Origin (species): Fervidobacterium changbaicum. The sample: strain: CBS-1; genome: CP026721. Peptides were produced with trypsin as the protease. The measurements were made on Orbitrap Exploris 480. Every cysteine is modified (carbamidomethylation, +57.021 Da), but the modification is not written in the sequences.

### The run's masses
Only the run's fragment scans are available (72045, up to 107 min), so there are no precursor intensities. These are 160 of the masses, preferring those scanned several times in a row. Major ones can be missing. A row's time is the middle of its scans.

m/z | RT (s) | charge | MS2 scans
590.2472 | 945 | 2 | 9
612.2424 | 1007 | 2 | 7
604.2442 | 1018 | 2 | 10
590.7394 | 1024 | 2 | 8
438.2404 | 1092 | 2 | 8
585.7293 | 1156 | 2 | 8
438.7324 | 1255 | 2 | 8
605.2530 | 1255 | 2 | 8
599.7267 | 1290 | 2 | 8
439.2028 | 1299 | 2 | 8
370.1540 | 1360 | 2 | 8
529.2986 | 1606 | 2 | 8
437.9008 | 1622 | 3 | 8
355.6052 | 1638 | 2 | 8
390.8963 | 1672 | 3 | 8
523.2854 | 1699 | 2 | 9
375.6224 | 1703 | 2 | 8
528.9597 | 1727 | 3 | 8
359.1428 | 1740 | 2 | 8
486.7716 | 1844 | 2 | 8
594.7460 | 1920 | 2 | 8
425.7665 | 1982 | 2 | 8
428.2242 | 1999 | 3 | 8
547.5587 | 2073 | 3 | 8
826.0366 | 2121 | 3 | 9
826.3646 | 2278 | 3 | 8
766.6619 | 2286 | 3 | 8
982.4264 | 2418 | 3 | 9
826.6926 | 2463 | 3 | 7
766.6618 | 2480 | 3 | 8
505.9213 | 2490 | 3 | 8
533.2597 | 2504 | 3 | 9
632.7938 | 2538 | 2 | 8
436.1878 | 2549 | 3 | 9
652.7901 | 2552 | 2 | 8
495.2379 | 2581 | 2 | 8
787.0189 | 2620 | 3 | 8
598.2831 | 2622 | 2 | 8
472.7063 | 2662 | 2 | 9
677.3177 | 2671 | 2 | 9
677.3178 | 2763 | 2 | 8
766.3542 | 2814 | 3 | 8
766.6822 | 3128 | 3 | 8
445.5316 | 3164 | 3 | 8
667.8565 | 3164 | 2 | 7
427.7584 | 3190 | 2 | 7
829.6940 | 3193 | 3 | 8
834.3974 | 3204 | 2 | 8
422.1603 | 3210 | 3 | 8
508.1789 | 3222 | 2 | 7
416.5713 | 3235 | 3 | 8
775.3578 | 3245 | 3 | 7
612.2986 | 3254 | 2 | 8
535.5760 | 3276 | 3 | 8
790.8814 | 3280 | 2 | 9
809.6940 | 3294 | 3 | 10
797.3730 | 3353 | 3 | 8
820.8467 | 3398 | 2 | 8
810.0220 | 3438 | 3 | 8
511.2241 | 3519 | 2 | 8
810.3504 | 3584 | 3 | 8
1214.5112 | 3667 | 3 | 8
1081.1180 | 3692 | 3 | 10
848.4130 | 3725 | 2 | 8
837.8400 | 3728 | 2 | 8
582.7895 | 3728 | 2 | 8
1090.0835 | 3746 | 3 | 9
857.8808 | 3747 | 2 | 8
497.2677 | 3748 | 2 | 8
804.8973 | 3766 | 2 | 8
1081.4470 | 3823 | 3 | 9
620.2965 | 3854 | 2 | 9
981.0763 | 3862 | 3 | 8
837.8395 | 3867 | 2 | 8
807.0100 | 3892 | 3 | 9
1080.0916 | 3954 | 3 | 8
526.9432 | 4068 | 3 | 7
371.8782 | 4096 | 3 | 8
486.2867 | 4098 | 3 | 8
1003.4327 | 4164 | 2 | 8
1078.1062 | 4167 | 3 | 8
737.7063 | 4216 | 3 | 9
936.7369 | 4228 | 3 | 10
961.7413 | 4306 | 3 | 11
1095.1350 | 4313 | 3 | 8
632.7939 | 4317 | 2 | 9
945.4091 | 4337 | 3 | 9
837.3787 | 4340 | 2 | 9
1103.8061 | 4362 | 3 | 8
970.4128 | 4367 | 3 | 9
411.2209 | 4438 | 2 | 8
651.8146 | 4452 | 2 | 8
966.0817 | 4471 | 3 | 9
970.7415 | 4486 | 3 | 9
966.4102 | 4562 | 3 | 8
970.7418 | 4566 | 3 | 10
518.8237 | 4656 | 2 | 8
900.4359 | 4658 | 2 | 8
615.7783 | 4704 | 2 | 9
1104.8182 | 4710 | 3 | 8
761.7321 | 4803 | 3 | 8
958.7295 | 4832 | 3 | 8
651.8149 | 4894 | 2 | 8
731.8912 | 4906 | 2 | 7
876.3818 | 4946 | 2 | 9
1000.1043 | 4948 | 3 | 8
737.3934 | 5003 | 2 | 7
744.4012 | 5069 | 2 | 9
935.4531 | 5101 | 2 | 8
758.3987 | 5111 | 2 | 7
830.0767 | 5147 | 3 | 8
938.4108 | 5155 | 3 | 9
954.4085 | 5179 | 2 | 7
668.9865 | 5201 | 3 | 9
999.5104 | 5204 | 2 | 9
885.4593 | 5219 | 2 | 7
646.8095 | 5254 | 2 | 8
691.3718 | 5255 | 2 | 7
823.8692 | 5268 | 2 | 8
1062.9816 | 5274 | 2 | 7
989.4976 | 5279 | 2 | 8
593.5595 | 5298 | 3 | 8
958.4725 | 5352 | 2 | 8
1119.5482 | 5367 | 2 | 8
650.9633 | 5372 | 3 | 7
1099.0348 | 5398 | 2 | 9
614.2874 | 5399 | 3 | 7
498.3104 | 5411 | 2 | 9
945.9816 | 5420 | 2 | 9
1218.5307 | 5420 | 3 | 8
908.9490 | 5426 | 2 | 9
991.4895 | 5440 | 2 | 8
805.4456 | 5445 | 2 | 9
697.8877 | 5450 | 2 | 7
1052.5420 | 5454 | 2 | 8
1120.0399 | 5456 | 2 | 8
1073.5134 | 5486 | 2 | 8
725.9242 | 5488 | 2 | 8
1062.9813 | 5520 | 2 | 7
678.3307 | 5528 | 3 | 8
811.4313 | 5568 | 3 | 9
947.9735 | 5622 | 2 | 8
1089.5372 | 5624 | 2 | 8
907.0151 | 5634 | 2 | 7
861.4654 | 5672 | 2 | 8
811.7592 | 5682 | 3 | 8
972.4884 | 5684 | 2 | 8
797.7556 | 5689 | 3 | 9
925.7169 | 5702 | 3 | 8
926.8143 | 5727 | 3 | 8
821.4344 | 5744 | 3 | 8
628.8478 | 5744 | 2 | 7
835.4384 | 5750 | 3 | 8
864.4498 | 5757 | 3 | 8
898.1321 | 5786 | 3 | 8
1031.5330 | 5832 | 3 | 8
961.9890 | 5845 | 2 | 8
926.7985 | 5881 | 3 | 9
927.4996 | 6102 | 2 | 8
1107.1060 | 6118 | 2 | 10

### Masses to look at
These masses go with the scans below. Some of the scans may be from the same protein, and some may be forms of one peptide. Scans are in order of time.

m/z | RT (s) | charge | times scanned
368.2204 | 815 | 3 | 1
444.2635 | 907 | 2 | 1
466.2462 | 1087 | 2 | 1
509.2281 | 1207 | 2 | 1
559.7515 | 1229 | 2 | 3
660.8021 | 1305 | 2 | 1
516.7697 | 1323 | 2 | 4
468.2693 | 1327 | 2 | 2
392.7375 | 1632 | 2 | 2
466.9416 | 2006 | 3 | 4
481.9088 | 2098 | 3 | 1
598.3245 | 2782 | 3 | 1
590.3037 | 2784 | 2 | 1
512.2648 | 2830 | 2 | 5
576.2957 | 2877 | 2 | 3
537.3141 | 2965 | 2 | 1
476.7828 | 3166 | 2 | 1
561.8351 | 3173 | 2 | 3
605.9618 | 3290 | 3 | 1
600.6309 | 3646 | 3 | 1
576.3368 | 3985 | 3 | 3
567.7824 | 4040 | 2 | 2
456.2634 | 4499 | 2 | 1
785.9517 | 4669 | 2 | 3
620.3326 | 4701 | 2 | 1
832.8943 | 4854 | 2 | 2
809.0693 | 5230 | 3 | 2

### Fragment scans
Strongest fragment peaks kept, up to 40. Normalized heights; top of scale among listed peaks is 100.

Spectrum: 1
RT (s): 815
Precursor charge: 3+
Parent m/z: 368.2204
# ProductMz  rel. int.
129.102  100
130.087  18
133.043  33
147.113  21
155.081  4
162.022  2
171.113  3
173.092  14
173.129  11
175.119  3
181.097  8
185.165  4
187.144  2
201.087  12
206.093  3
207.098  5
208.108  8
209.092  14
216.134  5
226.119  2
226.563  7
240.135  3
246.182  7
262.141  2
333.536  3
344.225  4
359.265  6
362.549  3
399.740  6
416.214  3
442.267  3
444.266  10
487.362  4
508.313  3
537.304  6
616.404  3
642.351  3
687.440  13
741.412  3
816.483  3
Candidates, best first:
* SKAEAEKLVK, confident
From: M42 family peptidase (CBS1_04250, A0ABX5QRI4)
Identified fragments:
- 129.102: y1-H2O
- 147.113: y1
- 130.087: y1-NH3
- 687.440: y6
- 444.266: y8 2+
- 246.182: y2
- 359.265: y3
- 399.740: y7-H2O 2+
- 216.134: b2
- 487.362: y4
- 344.225: y6 2+
- 616.404: y5
- 362.549: prec-NH3 3+
- 508.313: y9 2+
- 442.267: int(AEKL)
- 816.483: y7
- 416.214: b4

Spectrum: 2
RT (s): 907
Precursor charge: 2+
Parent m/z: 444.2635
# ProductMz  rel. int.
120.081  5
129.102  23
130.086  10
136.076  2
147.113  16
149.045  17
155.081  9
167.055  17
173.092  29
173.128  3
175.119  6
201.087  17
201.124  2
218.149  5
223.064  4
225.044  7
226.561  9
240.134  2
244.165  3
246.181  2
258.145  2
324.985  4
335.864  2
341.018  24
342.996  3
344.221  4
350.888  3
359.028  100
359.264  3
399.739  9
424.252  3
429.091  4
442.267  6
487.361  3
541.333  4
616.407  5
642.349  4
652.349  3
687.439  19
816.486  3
Compared with scan 1, this peptide measures about 215.13 Da lighter. Recurring here: that scan's y1, y2, y3, y4, y5, y6, y6 2+ and y7. Moved by the same mass: scan 1's b4 to 201.087 (b2 here).
Candidates, best first:
* AEAEKLVK, confident
From: M42 family peptidase (CBS1_04250, A0ABX5QRI4)
Identified fragments:
- 173.092: a2
- 129.102: y1-H2O
- 687.439: y6
- 201.087: b2
- 147.113: y1
- 130.086: y1-NH3
- 399.739: y7-H2O 2+
- 442.267: int(AEKL)
- 616.407: y5
- 642.349: b6
- 344.221: y6 2+
- 487.361: y4
- 816.486: y7
- 359.264: y3
- 246.181: y2

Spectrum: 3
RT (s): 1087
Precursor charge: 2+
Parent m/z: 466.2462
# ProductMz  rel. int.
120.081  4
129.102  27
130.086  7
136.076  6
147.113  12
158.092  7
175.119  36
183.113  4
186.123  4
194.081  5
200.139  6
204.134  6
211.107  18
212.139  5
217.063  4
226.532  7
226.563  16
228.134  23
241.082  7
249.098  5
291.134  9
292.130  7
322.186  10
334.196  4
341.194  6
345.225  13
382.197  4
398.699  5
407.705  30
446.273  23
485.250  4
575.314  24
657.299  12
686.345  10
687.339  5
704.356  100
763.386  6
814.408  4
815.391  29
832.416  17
Candidates, best first:
* VQEETGLR, confident
From: M42 family peptidase (CBS1_04250, A0ABX5QRI4)
Identified fragments:
- 704.356: y6
- 175.119: y1
- 407.705: y7-H2O 2+
- 815.391: y7-NH3
- 575.314: y5
- 446.273: y4
- 228.134: b2
- 211.107: b2-NH3
- 832.416: y7
- 345.225: y3
- 686.345: y6-H2O
- 158.092: y1-NH3
- 200.139: a2
- 814.408: y7-H2O

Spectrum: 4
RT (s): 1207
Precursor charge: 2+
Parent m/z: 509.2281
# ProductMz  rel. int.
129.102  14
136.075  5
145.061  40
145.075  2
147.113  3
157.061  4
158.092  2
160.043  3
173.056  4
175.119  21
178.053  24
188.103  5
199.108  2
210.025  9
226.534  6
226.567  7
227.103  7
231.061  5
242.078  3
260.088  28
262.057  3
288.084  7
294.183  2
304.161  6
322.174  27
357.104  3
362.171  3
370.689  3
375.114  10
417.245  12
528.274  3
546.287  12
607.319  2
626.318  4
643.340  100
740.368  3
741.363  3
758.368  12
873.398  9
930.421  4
Candidates, best first:
* SGDDPELER, confident
From: M42 family peptidase (CBS1_04250, A0ABX5QRI4)
Identified fragments:
- 643.340: y5
- 145.061: b2
- 260.088: b3
- 322.174: y5 2+
- 175.119: y1
- 546.287: y4
- 417.245: y3
- 758.368: y6
- 375.114: b4
- 873.398: y7
- 288.084: int(GDD)
- 227.103: int(PE)
- 304.161: y2
- 231.061: int(DD)
- 626.318: y5-NH3
- 930.421: y8
- 173.056: int(GD)
- 528.274: y4-H2O
- 242.078: b3-H2O
- 357.104: b4-H2O
- 199.108: int(PE-CO)
- 158.092: y1-NH3

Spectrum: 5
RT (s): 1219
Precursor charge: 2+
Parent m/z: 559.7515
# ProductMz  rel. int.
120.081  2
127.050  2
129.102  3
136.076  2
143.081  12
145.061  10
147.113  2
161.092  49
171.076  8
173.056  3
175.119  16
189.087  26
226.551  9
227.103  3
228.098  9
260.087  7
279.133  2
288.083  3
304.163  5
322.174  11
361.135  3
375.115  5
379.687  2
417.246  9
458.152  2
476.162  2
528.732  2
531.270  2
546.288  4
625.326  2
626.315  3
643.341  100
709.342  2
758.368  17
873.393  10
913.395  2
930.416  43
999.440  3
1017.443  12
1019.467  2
Against scan 4, the neutral mass is about 101.05 Da heavier. The peaks in common include scan 4's y2, y3, y4, y5, y5 2+, y6, y7 and y8. Moved by the same mass: scan 4's b3 to 361.135 (b4 here), b4 to 476.162 (b5 here).
Candidates, best first:
* TSGDDPELER, confident
From: M42 family peptidase (CBS1_04250, A0ABX5QRI4)
Identified fragments:
- 643.341: y5
- 161.092: a2
- 930.416: y8
- 189.087: b2
- 758.368: y6
- 175.119: y1
- 1017.443: y9
- 322.174: y5 2+
- 145.061: int(SG)
- 873.393: y7
- 228.098: b3-H2O
- 417.246: y3
- 171.076: b2-H2O
- 260.087: int(SGD)
- 375.115: int(SGDD)
- 304.163: y2
- 546.288: y4
- 626.315: y5-NH3
- 361.135: b4
- 173.056: int(GD)
- 288.083: int(GDD)
- 227.103: int(PE)
- 999.440: y9-H2O
- 379.687: y6 2+
- 127.050: int(SG-H2O)
- 476.162: b5
- 458.152: b5-H2O
- 625.326: y5-H2O
- 913.395: y8-NH3

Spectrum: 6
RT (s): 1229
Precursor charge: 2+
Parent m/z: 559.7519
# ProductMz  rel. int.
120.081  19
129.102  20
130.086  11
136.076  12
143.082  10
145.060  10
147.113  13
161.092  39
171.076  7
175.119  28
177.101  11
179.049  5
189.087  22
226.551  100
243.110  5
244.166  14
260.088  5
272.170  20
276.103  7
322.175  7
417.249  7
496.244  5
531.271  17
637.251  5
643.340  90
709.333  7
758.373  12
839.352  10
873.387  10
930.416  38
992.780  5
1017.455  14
The same precursor as scan 5 and at about the same time. Shared peaks include that scan's y1, y3, y5, y5 2+, y6, y7, y8 and y9.
Candidates, best first:
* TSGDDPELER, confident
From: M42 family peptidase (CBS1_04250, A0ABX5QRI4)
Identified fragments:
- 643.340: y5
- 161.092: a2
- 930.416: y8
- 175.119: y1
- 189.087: b2
- 1017.455: y9
- 758.373: y6
- 145.060: int(SG)
- 873.387: y7
- 171.076: b2-H2O
- 417.249: y3
- 322.175: y5 2+
- 260.088: int(SGD)

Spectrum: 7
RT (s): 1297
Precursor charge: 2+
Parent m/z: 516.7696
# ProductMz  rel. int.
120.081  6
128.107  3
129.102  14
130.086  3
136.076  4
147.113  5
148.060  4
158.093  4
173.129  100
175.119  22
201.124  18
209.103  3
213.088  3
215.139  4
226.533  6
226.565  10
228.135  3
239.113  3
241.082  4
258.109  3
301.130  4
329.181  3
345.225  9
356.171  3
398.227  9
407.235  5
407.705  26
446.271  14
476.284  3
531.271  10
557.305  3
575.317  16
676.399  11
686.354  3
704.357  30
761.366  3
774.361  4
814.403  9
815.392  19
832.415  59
Against scan 3, this peptide measures about 101.05 Da heavier. Shared peaks include scan 3's y1, y3, y4, y5, y6 and y7. Shifted by that mass: that scan's b2 to 329.181 (b3 here).
Candidates, best first:
* TVQEETGLR, confident
From: M42 family peptidase (CBS1_04250, A0ABX5QRI4)
Identified fragments:
- 173.129: a2
- 832.415: y7
- 704.357: y6
- 407.705: y7-H2O 2+
- 175.119: y1
- 815.392: y7-NH3
- 201.124: b2
- 575.317: y5
- 446.271: y4
- 814.403: y7-H2O
- 345.225: y3
- 158.093: y1-NH3
- 557.305: y5-H2O
- 329.181: b3
- 228.135: int(VQ)
- 686.354: y6-H2O
- 258.109: int(QE)

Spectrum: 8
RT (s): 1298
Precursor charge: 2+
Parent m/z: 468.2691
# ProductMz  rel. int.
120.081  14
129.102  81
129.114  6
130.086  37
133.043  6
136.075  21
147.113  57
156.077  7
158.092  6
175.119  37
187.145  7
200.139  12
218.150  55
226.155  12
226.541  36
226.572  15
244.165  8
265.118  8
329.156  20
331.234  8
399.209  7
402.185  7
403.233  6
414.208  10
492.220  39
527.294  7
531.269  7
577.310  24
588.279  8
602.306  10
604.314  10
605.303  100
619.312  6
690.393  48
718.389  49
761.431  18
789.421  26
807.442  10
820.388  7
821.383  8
Candidates, best first:
* RGDYIIAK, confident
From: M42 family peptidase (CBS1_04250, A0ABX5QRI4)
Identified fragments:
- 605.303: b5
- 129.102: y1-H2O
- 147.113: y1
- 218.150: y2
- 718.389: b6
- 690.393: a6
- 492.220: b4
- 130.086: y1-NH3
- 789.421: b7
- 577.310: a5
- 136.075: Y immonium
- 329.156: b3
- 761.431: a7
- 200.139: y2-H2O
- 588.279: b5-NH3
- 331.234: y3
- 129.114: a1

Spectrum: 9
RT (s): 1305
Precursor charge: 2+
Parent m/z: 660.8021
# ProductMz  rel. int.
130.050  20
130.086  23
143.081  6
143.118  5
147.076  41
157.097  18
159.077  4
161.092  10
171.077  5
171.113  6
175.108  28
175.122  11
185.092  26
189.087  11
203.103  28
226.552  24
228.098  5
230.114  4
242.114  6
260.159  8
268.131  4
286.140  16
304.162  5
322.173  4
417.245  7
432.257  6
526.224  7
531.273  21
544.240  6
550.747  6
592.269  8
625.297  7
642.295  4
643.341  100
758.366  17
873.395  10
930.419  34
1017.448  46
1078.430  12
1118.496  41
Against scan 6, this peptide measures about 202.10 Da heavier. Shared peaks include scan 6's y3, y5, y6, y7 and y8.
Candidates, best first:
* TTTSGDDPELER, confident
From: M42 family peptidase (CBS1_04250, A0ABX5QRI4)
Identified fragments:
- 643.341: y5
- 1118.496: y10
- 930.419: y8
- 175.108: a2
- 203.103: b2
- 185.092: b2-H2O
- 758.366: y6
- 286.140: b3-H2O
- 189.087: int(TS)
- 873.395: y7
- 161.092: int(TS-CO)
- 417.245: y3
- 550.747: y10-H2O 2+
- 171.077: int(TS-H2O)
- 304.162: y2

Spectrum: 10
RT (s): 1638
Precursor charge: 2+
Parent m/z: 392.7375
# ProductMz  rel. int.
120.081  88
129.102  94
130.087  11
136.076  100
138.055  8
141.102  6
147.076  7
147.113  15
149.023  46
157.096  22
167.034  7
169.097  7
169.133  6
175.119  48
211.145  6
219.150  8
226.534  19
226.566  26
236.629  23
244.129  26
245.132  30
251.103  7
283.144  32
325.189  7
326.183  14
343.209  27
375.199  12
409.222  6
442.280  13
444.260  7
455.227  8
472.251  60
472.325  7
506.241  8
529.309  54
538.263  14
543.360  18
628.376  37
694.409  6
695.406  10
Candidates, best first:
* GVVSVPAR, confident
From: M42 family peptidase (CBS1_04250, A0ABX5QRI4)
Identified fragments:
- 129.102: a2
- 529.309: y5
- 175.119: y1
- 628.376: y6
- 343.209: y3
- 157.096: b2
- 326.183: y3-NH3
- 442.280: y4
- 325.189: b4-H2O

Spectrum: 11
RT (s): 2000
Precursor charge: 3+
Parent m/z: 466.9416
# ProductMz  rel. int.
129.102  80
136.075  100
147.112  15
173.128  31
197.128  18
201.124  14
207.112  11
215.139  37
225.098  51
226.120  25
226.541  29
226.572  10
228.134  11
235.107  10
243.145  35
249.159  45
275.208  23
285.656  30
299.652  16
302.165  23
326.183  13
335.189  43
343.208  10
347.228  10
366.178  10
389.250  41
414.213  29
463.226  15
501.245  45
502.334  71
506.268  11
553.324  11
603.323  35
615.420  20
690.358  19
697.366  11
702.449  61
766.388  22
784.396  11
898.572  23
Candidates, best first:
* YIHSPVSIINKK, confident
From: M42 family peptidase (CBS1_04250, A0ABX5QRI4)
Identified fragments:
- 136.075: Y immonium
- 129.102: y1-H2O
- 502.334: y4
- 702.449: y6
- 225.098: int(HS)
- 249.159: a2
- 501.245: b4
- 389.250: y3
- 243.145: int(NK)
- 173.128: int(SI-CO)
- 414.213: b3
- 275.208: y2
- 898.572: y8
- 766.388: b7-H2O
- 615.420: y5
- 197.128: int(PV)
- 299.652: b5 2+
- 147.112: y1
- 201.124: int(SI)
- 553.324: y10-NH3 2+
- 697.366: b6
- 228.134: int(IN)
- 784.396: b7

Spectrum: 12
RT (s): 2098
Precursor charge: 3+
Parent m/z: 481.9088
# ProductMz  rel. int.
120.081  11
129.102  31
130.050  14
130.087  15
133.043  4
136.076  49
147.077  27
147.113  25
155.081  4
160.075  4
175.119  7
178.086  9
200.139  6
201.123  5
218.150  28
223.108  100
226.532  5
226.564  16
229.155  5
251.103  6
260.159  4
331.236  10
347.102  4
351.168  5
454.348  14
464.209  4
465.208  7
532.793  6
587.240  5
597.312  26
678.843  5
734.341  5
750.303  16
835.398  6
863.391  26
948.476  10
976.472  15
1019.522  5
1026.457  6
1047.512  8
Against scan 8, the neutral mass is about 508.18 Da heavier. Recurring here: scan 8's y1, y2 and y3.
Candidates, best first:
* SYEERGDYIIAK, confident
From: M42 family peptidase (CBS1_04250, A0ABX5QRI4)
Identified fragments:
- 223.108: a2
- 136.076: Y immonium
- 129.102: y1-H2O
- 218.150: y2
- 597.312: y10 2+
- 147.113: y1
- 130.087: y1-NH3
- 331.236: y3
- 251.103: b2
- 532.793: y9 2+
- 200.139: y2-H2O
- 678.843: y11 2+
- 201.123: y2-NH3

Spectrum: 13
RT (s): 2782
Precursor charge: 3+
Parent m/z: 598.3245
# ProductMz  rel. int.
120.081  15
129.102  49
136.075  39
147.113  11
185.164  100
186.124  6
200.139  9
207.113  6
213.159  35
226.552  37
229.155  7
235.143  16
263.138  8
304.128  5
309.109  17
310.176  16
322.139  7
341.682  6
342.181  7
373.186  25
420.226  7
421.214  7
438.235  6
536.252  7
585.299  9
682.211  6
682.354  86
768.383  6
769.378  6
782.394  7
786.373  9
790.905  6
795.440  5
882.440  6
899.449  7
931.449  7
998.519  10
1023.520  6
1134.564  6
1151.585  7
Candidates, best first:
* LVETAKQNNIPFQYK, confident
From: M42 family peptidase (CBS1_04250, A0ABX5QRI4)
Identified fragments:
- 185.164: a2
- 682.354: y5
- 129.102: y1-H2O
- 136.075: Y immonium
- 213.159: b2
- 373.186: int(PFQ)
- 310.176: y2
- 120.081: F immonium
- 147.113: y1
- 998.519: b9
- 200.139: int(AK)
- 585.299: y4
- 421.214: y3-NH3
- 420.226: y3-H2O
- 536.252: int(PFQY)
- 782.394: y13-NH3 2+
- 1151.585: y9
- 1023.520: y8
- 438.235: y3
- 790.905: y13 2+
- 341.682: y5 2+
- 1134.564: y9-NH3
- 795.440: y6

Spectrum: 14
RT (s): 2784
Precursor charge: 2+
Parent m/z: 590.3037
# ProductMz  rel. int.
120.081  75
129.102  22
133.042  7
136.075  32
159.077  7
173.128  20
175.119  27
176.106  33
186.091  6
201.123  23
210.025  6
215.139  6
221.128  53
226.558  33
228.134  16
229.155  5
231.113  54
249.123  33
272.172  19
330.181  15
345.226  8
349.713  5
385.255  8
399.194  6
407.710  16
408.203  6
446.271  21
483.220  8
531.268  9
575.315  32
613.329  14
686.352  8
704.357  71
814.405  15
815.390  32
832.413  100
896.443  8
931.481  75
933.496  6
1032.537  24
Against scan 7, the neutral mass is about 147.07 Da heavier. Shared peaks include that scan's y1, y3, y4, y5, y6 and y7.
Candidates, best first:
* FTVQEETGLR, confident
From: M42 family peptidase (CBS1_04250, A0ABX5QRI4)
Identified fragments:
- 832.413: y7
- 120.081: F immonium
- 931.481: y8
- 704.357: y6
- 231.113: b2-H2O
- 221.128: a2
- 249.123: b2
- 815.390: y7-NH3
- 575.315: y5
- 175.119: y1
- 1032.537: y9
- 201.123: int(TV)
- 446.271: y4
- 173.128: int(TV-CO)
- 407.710: y7-H2O 2+
- 228.134: int(VQ)
- 330.181: b3-H2O
- 814.405: y7-H2O
- 345.226: y3
- 686.352: y6-H2O
- 159.077: int(TG)
- 408.203: y7-NH3 2+

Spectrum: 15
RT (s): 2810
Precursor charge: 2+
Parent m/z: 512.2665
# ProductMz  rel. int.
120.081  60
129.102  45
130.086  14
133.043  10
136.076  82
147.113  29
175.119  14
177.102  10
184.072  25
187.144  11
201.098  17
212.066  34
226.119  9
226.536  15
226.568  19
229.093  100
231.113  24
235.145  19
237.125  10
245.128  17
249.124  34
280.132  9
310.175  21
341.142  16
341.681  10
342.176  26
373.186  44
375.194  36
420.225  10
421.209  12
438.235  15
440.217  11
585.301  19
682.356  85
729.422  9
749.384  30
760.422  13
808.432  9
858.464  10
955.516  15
Against scan 13, the neutral mass is about 769.43 Da lighter. The peaks in common include that scan's y1, y2, y3, y4, y5 and y5 2+. Moved by the same mass: scan 13's b9 to 229.093 (b2 here).
Candidates, best first:
* NNIPFQYK, confident
From: M42 family peptidase (CBS1_04250, A0ABX5QRI4)
Identified fragments:
- 229.093: b2
- 682.356: y5
- 136.076: Y immonium
- 120.081: F immonium
- 129.102: y1-H2O
- 373.186: int(PFQ)
- 212.066: b2-NH3
- 147.113: y1
- 342.176: b3
- 310.175: y2
- 585.301: y4
- 245.128: int(PF)
- 201.098: a2
- 438.235: y3
- 130.086: y1-NH3
- 421.209: y3-NH3
- 341.681: y5 2+
- 420.225: y3-H2O

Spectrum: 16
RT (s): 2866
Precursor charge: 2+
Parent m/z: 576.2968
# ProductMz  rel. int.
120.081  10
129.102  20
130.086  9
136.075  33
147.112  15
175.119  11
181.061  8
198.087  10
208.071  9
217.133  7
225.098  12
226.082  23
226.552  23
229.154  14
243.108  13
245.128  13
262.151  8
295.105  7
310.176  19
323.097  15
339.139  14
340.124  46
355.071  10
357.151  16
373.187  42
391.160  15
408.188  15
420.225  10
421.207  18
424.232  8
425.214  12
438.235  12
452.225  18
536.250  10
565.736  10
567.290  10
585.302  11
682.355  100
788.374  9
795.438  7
Relative to scan 15, this peptide measures about 128.06 Da heavier. The peaks in common include that scan's y1, y2, y3, y4 and y5. Moved by the same mass: that scan's b2 to 357.151 (b3 here).
Candidates, best first:
* QNNIPFQYK, confident
From: M42 family peptidase (CBS1_04250, A0ABX5QRI4)
Identified fragments:
- 682.355: y5
- 340.124: b3-NH3
- 373.187: int(PFQ)
- 136.075: Y immonium
- 226.082: b2-NH3
- 129.102: y1-H2O
- 310.176: y2
- 452.225: b4-H2O
- 421.207: y3-NH3
- 357.151: b3
- 147.112: y1
- 339.139: b3-H2O
- 243.108: b2
- 245.128: int(PF)
- 225.098: b2-H2O
- 438.235: y3
- 585.302: y4
- 567.290: b5
- 536.250: int(PFQY)
- 120.081: F immonium
- 420.225: y3-H2O
- 130.086: y1-NH3
- 217.133: int(PF-CO)
- 795.438: y6

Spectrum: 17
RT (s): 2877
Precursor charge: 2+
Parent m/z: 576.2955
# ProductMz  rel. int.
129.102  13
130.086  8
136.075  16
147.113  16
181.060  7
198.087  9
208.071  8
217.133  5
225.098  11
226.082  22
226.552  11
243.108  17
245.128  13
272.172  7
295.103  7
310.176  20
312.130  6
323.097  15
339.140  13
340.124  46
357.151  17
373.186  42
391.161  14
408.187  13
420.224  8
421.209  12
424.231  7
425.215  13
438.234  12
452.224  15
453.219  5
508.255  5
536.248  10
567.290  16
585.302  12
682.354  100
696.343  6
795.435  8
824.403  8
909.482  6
Same precursor as scan 16 and at about the same time. Shared peaks include scan 16's b3, b5, y1, y2, y3, y4, y5 and y6.
Candidates, best first:
* QNNIPFQYK, confident
From: M42 family peptidase (CBS1_04250, A0ABX5QRI4)
Identified fragments:
- 682.354: y5
- 340.124: b3-NH3
- 373.186: int(PFQ)
- 226.082: b2-NH3
- 310.176: y2
- 357.151: b3
- 243.108: b2
- 567.290: b5
- 136.075: Y immonium
- 147.113: y1
- 452.224: b4-H2O
- 129.102: y1-H2O
- 339.140: b3-H2O
- 245.128: int(PF)
- 421.209: y3-NH3
- 585.302: y4
- 438.234: y3
- 225.098: b2-H2O
- 536.248: int(PFQY)
- 420.224: y3-H2O
- 824.403: b7-H2O
- 795.435: y6
- 130.086: y1-NH3
- 696.343: b6-H2O
- 909.482: y7
- 217.133: int(PF-CO)

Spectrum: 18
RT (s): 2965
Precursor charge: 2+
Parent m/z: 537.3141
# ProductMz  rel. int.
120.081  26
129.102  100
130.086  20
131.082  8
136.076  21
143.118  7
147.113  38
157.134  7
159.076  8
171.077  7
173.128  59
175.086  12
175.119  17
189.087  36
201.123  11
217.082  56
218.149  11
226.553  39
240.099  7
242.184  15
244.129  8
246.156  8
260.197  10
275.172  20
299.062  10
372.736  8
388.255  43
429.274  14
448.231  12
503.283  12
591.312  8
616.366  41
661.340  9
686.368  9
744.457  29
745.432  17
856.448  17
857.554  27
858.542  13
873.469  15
Candidates, best first:
* SELKIDIGAK, confident
From: M42 family peptidase (CBS1_04250, A0ABX5QRI4)
Identified fragments:
- 129.102: y1-H2O
- 217.082: b2
- 388.255: y4
- 616.366: y6
- 147.113: y1
- 189.087: a2
- 744.457: y7
- 857.554: y8
- 130.086: y1-NH3
- 275.172: y3
- 242.184: int(LK)
- 429.274: y8 2+
- 503.283: y5
- 201.123: y2-NH3
- 218.149: y2
- 686.368: b6
- 372.736: y7 2+

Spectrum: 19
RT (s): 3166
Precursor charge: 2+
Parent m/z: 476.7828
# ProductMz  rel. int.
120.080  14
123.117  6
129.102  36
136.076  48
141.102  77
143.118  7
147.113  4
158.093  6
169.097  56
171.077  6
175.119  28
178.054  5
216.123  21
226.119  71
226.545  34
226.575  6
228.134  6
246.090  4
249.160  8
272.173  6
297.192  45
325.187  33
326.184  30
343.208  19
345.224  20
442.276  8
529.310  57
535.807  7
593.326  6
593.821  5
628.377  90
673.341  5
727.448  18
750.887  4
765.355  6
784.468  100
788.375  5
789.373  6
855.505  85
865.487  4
Against scan 10, this peptide measures about 168.09 Da heavier. The peaks in common include that scan's y1, y3, y4, y5 and y6. Moved by the same mass: scan 10's b2 to 325.187 (b4 here).
Candidates, best first:
* PAGVVSVPAR, confident
From: M42 family peptidase (CBS1_04250, A0ABX5QRI4)
Identified fragments:
- 784.468: y8
- 628.377: y6
- 855.505: y9
- 141.102: a2
- 226.119: b3
- 529.310: y5
- 169.097: b2
- 297.192: a4
- 325.187: b4
- 326.184: y3-NH3
- 175.119: y1
- 343.208: y3
- 727.448: y7
- 442.276: y4
- 158.093: y1-NH3
- 228.134: int(AGV)

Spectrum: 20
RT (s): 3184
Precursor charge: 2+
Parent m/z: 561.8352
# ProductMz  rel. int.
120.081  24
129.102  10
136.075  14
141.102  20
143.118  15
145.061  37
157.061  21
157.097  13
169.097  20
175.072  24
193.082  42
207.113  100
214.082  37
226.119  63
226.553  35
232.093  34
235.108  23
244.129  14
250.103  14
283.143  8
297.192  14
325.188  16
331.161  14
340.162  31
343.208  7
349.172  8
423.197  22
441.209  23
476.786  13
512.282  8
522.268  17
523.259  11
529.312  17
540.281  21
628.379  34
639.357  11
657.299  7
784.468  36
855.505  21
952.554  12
Compared with scan 19, this peptide measures about 170.10 Da heavier. Recurring here: that scan's y3, y5, y6, y8 and y9.
Candidates, best first:
* GIPAGVVSVPAR, confident
From: M42 family peptidase (CBS1_04250, A0ABX5QRI4)
Identified fragments:
- 784.468: y8
- 628.379: y6
- 855.505: y9
- 529.312: y5
- 143.118: a2
- 476.786: y10 2+
- 952.554: y10
- 512.282: y5-NH3
- 343.208: y3

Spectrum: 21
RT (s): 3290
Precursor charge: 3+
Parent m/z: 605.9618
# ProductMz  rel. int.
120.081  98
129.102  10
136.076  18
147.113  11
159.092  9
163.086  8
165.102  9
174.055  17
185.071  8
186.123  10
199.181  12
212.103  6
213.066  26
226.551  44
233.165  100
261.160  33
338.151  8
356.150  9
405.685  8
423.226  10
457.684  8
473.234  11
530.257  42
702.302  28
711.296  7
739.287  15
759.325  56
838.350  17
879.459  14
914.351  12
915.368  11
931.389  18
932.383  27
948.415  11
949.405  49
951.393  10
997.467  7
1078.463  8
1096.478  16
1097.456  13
Candidates, best first:
* FM[+15.9949]HSGYVVNQTIFEK, leaning
From: M42 family peptidase (CBS1_04250, A0ABX5QRI4), if the peptide is right
Identified fragments:
- 120.081: F immonium
- 136.076: Y immonium
- 838.350: b7
- 739.287: b6
- 879.459: y7
- 147.113: y1
- 129.102: y1-H2O
- 423.226: y3
- 711.296: a6

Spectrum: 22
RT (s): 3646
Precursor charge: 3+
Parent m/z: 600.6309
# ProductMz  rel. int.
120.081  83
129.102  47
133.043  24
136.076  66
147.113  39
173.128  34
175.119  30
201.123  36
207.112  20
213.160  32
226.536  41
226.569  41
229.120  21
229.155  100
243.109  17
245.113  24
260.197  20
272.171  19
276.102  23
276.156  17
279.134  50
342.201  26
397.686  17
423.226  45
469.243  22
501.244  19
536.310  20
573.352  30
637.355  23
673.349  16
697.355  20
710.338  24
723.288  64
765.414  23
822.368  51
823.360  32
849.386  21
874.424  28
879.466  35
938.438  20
Candidates, best first:
* FMHSGYVVNQTIFEK, confident
From: M42 family peptidase (CBS1_04250, A0ABX5QRI4)
Identified fragments:
- 120.081: F immonium
- 136.076: Y immonium
- 723.288: b6
- 822.368: b7
- 129.102: y1-H2O
- 423.226: y3
- 147.113: y1
- 879.466: y7
- 765.414: y6
- 637.355: y5
- 536.310: y4
- 276.156: y2

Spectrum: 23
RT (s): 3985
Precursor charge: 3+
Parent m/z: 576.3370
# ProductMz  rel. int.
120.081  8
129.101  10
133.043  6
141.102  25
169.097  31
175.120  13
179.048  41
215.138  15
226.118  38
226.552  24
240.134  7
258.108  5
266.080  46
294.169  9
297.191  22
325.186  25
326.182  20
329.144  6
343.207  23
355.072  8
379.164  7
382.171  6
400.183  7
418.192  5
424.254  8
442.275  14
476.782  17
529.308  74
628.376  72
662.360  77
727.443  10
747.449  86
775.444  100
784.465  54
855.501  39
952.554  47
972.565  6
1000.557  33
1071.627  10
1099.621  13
Compared with scan 20, this peptide measures about 604.33 Da heavier. Recurring here: that scan's y3, y5, y6, y8, y9, y10 and y10 2+.
Candidates, best first:
* RYALTGIPAGVVSVPAR, confident
From: M42 family peptidase (CBS1_04250, A0ABX5QRI4)
Identified fragments:
- 775.444: b7
- 747.449: a7
- 662.360: b6
- 529.308: y5
- 628.376: y6
- 784.465: y8
- 952.554: y10
- 855.501: y9
- 226.118: int(PAG)
- 1000.557: b10
- 169.097: int(PA)
- 325.186: int(PAGV)
- 141.102: int(PA-CO)
- 343.207: y3
- 326.182: y3-NH3
- 476.782: y10 2+
- 215.138: int(LT)
- 442.275: y4
- 175.120: y1
- 1099.621: b11
- 727.443: y7
- 1071.627: a11
- 294.169: b5-H2O 2+
- 424.254: int(PAGVV)
- 972.565: a10

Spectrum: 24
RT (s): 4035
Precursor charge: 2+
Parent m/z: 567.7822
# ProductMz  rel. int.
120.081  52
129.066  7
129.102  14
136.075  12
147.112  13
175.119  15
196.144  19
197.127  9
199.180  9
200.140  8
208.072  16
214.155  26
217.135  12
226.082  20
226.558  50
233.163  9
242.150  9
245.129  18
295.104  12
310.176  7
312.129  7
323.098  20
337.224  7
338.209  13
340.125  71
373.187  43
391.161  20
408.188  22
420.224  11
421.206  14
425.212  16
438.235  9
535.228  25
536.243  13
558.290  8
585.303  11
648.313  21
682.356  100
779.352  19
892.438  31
Against scan 17, the neutral mass is about 17.03 Da lighter. The peaks in common include scan 17's y1, y2, y3, y4 and y5. Shifted by that mass: scan 17's b2 to 226.082, b3 to 340.125.
Candidates, best first:
* [-17.0265]-QNNIPFQYK, confident
From: M42 family peptidase (CBS1_04250, A0ABX5QRI4)
Identified fragments:
- 682.356: y5
- 340.125: b3
- 120.081: F immonium
- 373.187: int(PFQ)
- 323.098: b3-NH3
- 226.082: b2
- 245.129: int(PF)
- 208.072: b2-H2O
- 421.206: y3-NH3
- 129.102: y1-H2O
- 147.112: y1
- 217.135: int(PF-CO)
- 136.075: Y immonium
- 585.303: y4
- 420.224: y3-H2O
- 438.235: y3
- 312.129: a3
- 310.176: y2
Further peaks fit a co-eluting peptide: QILMIGGMDR (2+), giving y1 175.119, b2 242.150, y5 535.228, y6 648.313, y7 779.352, y8 892.438

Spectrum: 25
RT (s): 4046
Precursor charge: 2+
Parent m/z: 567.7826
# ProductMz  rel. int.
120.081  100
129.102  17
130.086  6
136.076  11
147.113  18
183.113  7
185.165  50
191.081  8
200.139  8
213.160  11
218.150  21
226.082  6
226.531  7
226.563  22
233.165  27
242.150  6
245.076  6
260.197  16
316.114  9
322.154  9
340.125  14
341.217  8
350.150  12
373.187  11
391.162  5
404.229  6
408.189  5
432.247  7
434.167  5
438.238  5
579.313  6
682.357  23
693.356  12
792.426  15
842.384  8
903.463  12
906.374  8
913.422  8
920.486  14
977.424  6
The same precursor as scan 24 and at about the same time. Recurring here: scan 24's b2, b3, y1, y3 and y5.
Candidates, best first:
* [-17.0265]-QNNIPFQYK, confident
From: M42 family peptidase (CBS1_04250, A0ABX5QRI4)
Identified fragments:
- 120.081: F immonium
- 682.357: y5
- 147.113: y1
- 129.102: y1-H2O
- 340.125: b3
- 136.076: Y immonium
- 373.187: int(PFQ)
- 130.086: y1-NH3
- 226.082: b2
- 438.238: y3

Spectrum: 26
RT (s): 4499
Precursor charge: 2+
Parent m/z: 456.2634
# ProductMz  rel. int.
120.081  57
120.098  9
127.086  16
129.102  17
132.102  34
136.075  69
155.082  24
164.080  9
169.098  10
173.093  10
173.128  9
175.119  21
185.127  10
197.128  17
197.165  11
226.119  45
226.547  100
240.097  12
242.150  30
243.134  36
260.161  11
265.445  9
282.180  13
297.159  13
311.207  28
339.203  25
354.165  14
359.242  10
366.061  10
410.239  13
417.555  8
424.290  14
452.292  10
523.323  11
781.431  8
Candidates, best first:
* GPAIIAEQL, confident
From: M42 family peptidase (CBS1_04250, A0ABX5QRI4)
Identified fragments:
- 226.119: b3
- 243.134: y2-NH3
- 132.102: y1
- 242.150: y2-H2O
- 311.207: a4
- 339.203: b4
- 155.082: b2
- 127.086: a2
- 424.290: a5
- 282.180: int(PAI)
- 260.161: y2
- 523.323: b6
- 452.292: b5

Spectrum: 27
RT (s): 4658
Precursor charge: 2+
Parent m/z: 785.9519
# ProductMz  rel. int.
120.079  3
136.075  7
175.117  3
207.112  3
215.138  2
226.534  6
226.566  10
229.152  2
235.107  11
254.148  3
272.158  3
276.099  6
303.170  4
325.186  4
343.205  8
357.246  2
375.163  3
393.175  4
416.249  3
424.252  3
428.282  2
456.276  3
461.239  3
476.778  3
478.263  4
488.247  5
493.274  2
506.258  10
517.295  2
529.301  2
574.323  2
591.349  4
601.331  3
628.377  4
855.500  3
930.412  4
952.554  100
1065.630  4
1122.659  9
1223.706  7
Against scan 23, this peptide measures about 156.10 Da lighter. Shared peaks include that scan's y1, y3, y5, y6, y9, y10 and y10 2+. Shifted by that mass: that scan's b6 to 506.258 (b5 here).
Candidates, best first:
* YALTGIPAGVVSVPAR, confident
From: M42 family peptidase (CBS1_04250, A0ABX5QRI4)
Identified fragments:
- 952.554: y10
- 235.107: b2
- 506.258: b5
- 1122.659: y12
- 343.205: y3
- 1223.706: y13
- 136.075: Y immonium
- 488.247: b5-H2O
- 478.263: a5
- 628.377: y6
- 325.186: int(PAGV)
- 1065.630: y11
- 207.112: a2
- 855.500: y9
- 175.117: y1
- 272.158: int(LTG)
- 601.331: b6-H2O
- 476.778: y10 2+
- 254.148: int(LTG-H2O)
- 424.252: int(PAGVV)
- 215.138: int(LT)
- 529.301: y5

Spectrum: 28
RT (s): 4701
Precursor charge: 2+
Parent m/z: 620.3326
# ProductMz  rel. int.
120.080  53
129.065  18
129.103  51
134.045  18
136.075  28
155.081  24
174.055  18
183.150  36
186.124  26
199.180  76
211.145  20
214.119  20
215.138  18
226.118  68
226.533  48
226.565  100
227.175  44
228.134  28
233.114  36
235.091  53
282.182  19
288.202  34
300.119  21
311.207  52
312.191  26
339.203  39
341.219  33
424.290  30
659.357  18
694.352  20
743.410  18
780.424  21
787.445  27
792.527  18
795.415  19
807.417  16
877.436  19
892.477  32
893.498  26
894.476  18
Against scan 26, the neutral mass is about 328.14 Da heavier. The peaks in common include that scan's b2, b3 and b4. Moved by the same mass: scan 26's b5 to 780.424 (b8 here).
Candidates, best first:
* GPAIIAEQLNVD, confident
From: M42 family peptidase (CBS1_04250, A0ABX5QRI4)
Identified fragments:
- 226.118: b3
- 311.207: a4
- 339.203: b4
- 233.114: y2
- 155.081: b2
- 780.424: b8
- 134.045: y1

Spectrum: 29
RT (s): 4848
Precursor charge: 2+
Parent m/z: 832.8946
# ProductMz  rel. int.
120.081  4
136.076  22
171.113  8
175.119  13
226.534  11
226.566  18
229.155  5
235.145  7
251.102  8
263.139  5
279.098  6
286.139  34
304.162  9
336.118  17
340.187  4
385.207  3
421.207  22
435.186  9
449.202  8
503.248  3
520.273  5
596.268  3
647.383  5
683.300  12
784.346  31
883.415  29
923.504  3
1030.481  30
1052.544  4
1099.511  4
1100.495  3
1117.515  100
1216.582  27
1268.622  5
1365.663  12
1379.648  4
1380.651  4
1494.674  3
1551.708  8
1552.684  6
Candidates, best first:
* IGDYVSFVTSYEER, confident
From: M42 family peptidase (CBS1_04250, A0ABX5QRI4)
Identified fragments:
- 1117.515: y9
- 286.139: b3
- 784.346: y6
- 1030.481: y8
- 883.415: y7
- 1216.582: y10
- 421.207: a4
- 136.076: Y immonium
- 336.118: int(GDY)
- 175.119: y1
- 683.300: y5
- 304.162: y2
- 435.186: int(GDYV)
- 251.102: int(SY)
- 449.202: b4
- 171.113: b2
- 1551.708: y13
- 235.145: int(YV-CO)
- 279.098: int(DY)
- 263.139: int(YV)
- 1099.511: y9-H2O
- 1380.651: y11 M+1
- 1379.648: y11
- 120.081: F immonium
- 596.268: y4
- 1494.674: y12
- 1100.495: y9-NH3

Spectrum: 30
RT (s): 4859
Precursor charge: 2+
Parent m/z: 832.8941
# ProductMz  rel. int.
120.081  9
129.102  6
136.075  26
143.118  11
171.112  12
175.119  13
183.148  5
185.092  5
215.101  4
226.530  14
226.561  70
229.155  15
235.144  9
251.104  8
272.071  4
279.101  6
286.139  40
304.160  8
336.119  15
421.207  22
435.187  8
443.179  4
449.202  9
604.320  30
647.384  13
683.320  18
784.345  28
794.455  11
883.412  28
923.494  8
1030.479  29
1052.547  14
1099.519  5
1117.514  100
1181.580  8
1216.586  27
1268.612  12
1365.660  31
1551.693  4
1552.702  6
Same precursor as scan 29 and at about the same time. The peaks in common include scan 29's y1, y2, y6, y7, y8, y9, y10 and y13.
Candidates, best first:
* IGDYVSFVTSYEER, confident
From: M42 family peptidase (CBS1_04250, A0ABX5QRI4)
Identified fragments:
- 1117.514: y9
- 286.139: b3
- 1030.479: y8
- 883.412: y7
- 784.345: y6
- 1216.586: y10
- 136.075: Y immonium
- 421.207: a4
- 336.119: int(GDY)
- 175.119: y1
- 171.112: b2
- 143.118: a2
- 120.081: F immonium
- 449.202: b4
- 435.187: int(GDYV)
- 251.104: int(SY)
- 304.160: y2
- 1552.702: y13 M+1
- 1551.693: y13

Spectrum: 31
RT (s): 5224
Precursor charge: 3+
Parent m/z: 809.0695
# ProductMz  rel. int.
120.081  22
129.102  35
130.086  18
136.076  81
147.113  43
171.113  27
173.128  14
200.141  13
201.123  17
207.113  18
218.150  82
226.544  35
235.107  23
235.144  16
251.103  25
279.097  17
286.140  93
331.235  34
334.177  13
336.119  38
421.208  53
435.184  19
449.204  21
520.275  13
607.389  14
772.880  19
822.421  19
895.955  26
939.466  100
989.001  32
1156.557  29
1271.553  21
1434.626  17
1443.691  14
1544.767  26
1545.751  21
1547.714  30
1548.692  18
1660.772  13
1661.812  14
Compared with scan 29, this peptide measures about 760.41 Da heavier. Shared peaks include scan 29's b2, b3 and b4. Moved by the same mass: that scan's y6 to 1544.767 (y13 here).
Candidates, best first:
* IGDYVSFVTSYEERGDYIIAK, confident
From: M42 family peptidase (CBS1_04250, A0ABX5QRI4)
Identified fragments:
- 939.466: y16 2+
- 286.140: b3
- 218.150: y2
- 136.076: Y immonium
- 421.208: a4
- 147.113: y1
- 336.119: int(GDY)
- 129.102: y1-H2O
- 331.235: y3
- 989.001: y17 2+
- 1156.557: y20 2+
- 171.113: b2
- 1544.767: y13
- 895.955: y15 2+
- 251.103: int(SY)
- 235.107: int(SF)
- 120.081: F immonium
- 449.204: b4
- 822.421: y14 2+
- 772.880: y13 2+
- 207.113: int(SF-CO)
- 130.086: y1-NH3
- 279.097: int(DY)
- 201.123: y2-NH3
- 607.389: y5
- 200.141: y2-H2O
- 334.177: int(VSF)

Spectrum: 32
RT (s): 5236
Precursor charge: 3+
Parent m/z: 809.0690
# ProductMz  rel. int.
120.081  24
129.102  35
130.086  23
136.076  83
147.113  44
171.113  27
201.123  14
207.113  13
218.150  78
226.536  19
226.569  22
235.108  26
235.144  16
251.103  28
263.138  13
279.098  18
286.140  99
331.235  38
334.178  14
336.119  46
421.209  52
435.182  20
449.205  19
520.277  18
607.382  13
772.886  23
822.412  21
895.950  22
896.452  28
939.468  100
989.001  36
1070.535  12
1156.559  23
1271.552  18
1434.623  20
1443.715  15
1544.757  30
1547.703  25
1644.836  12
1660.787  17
The same precursor as scan 31 and at about the same time. The peaks in common include that scan's y5, y13, y13 2+, y14 2+, y15 2+, y16 2+, y17 2+ and y20 2+.
Candidates, best first:
* IGDYVSFVTSYEERGDYIIAK, confident
From: M42 family peptidase (CBS1_04250, A0ABX5QRI4)
Identified fragments:
- 939.468: y16 2+
- 286.140: b3
- 136.076: Y immonium
- 218.150: y2
- 421.209: a4
- 336.119: int(GDY)
- 147.113: y1
- 331.235: y3
- 989.001: y17 2+
- 129.102: y1-H2O
- 1544.757: y13
- 896.452: y15 2+ M+1
- 251.103: int(SY)
- 171.113: b2
- 235.108: int(SF)
- 120.081: F immonium
- 1156.559: y20 2+
- 130.086: y1-NH3
- 772.886: y13 2+
- 895.950: y15 2+
- 822.412: y14 2+
- 449.205: b4
- 279.098: int(DY)
- 235.144: int(YV-CO)
- 1443.715: y12
- 334.178: int(VSF)
- 201.123: y2-NH3
- 207.113: int(SF-CO)
- 263.138: int(YV)
- 607.382: y5
- 1070.535: y18 2+

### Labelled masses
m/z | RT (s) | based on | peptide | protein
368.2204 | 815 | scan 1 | SKAEAEKLVK | M42 family peptidase (A0ABX5QRI4)
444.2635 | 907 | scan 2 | AEAEKLVK | M42 family peptidase (A0ABX5QRI4)
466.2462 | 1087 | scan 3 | VQEETGLR | M42 family peptidase (A0ABX5QRI4)
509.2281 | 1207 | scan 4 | SGDDPELER | M42 family peptidase (A0ABX5QRI4)
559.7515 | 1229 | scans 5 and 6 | TSGDDPELER | M42 family peptidase (A0ABX5QRI4)
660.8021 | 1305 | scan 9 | TTTSGDDPELER | M42 family peptidase (A0ABX5QRI4)
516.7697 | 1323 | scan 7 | TVQEETGLR | M42 family peptidase (A0ABX5QRI4)
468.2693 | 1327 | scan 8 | RGDYIIAK | M42 family peptidase (A0ABX5QRI4)
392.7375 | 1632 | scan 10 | GVVSVPAR | M42 family peptidase (A0ABX5QRI4)
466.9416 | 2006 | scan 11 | YIHSPVSIINKK | M42 family peptidase (A0ABX5QRI4)
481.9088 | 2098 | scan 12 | SYEERGDYIIAK | M42 family peptidase (A0ABX5QRI4)
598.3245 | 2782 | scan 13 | LVETAKQNNIPFQYK | M42 family peptidase (A0ABX5QRI4)
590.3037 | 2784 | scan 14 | FTVQEETGLR | M42 family peptidase (A0ABX5QRI4)
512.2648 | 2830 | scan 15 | NNIPFQYK | M42 family peptidase (A0ABX5QRI4)
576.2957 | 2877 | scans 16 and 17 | QNNIPFQYK | M42 family peptidase (A0ABX5QRI4)
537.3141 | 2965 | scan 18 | SELKIDIGAK | M42 family peptidase (A0ABX5QRI4)
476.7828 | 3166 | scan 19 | PAGVVSVPAR | M42 family peptidase (A0ABX5QRI4)
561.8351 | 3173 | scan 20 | GIPAGVVSVPAR | M42 family peptidase (A0ABX5QRI4)
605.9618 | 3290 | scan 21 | FM[+15.9949]HSGYVVNQTIFEK (uncertain) | M42 family peptidase (A0ABX5QRI4), if the peptide is right
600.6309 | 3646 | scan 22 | FMHSGYVVNQTIFEK | M42 family peptidase (A0ABX5QRI4)
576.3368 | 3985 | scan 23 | RYALTGIPAGVVSVPAR | M42 family peptidase (A0ABX5QRI4)
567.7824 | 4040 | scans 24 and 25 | [-17.0265]-QNNIPFQYK | M42 family peptidase (A0ABX5QRI4)
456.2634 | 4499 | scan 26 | GPAIIAEQL | M42 family peptidase (A0ABX5QRI4)
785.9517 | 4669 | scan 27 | YALTGIPAGVVSVPAR | M42 family peptidase (A0ABX5QRI4)
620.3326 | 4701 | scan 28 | GPAIIAEQLNVD | M42 family peptidase (A0ABX5QRI4)
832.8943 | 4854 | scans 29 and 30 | IGDYVSFVTSYEER | M42 family peptidase (A0ABX5QRI4)
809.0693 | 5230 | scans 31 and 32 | IGDYVSFVTSYEERGDYIIAK | M42 family peptidase (A0ABX5QRI4)

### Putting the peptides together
- Scans 1, 2, 3, 4, 5, 6, 7, 8, 9, 10, 11, 12, 13, 14, 15, 16, 17, 18, 19, 20, 22, 23, 24, 25, 26, 27, 28, 29, 30, 31 and 32: 25 peptides of M42 family peptidase (CBS1_04250, A0ABX5QRI4). These scans cover residues 126-166, 195-216, 223-234, 249-278 and 289-317 of its 335 residues. Scan 21 may belong here too.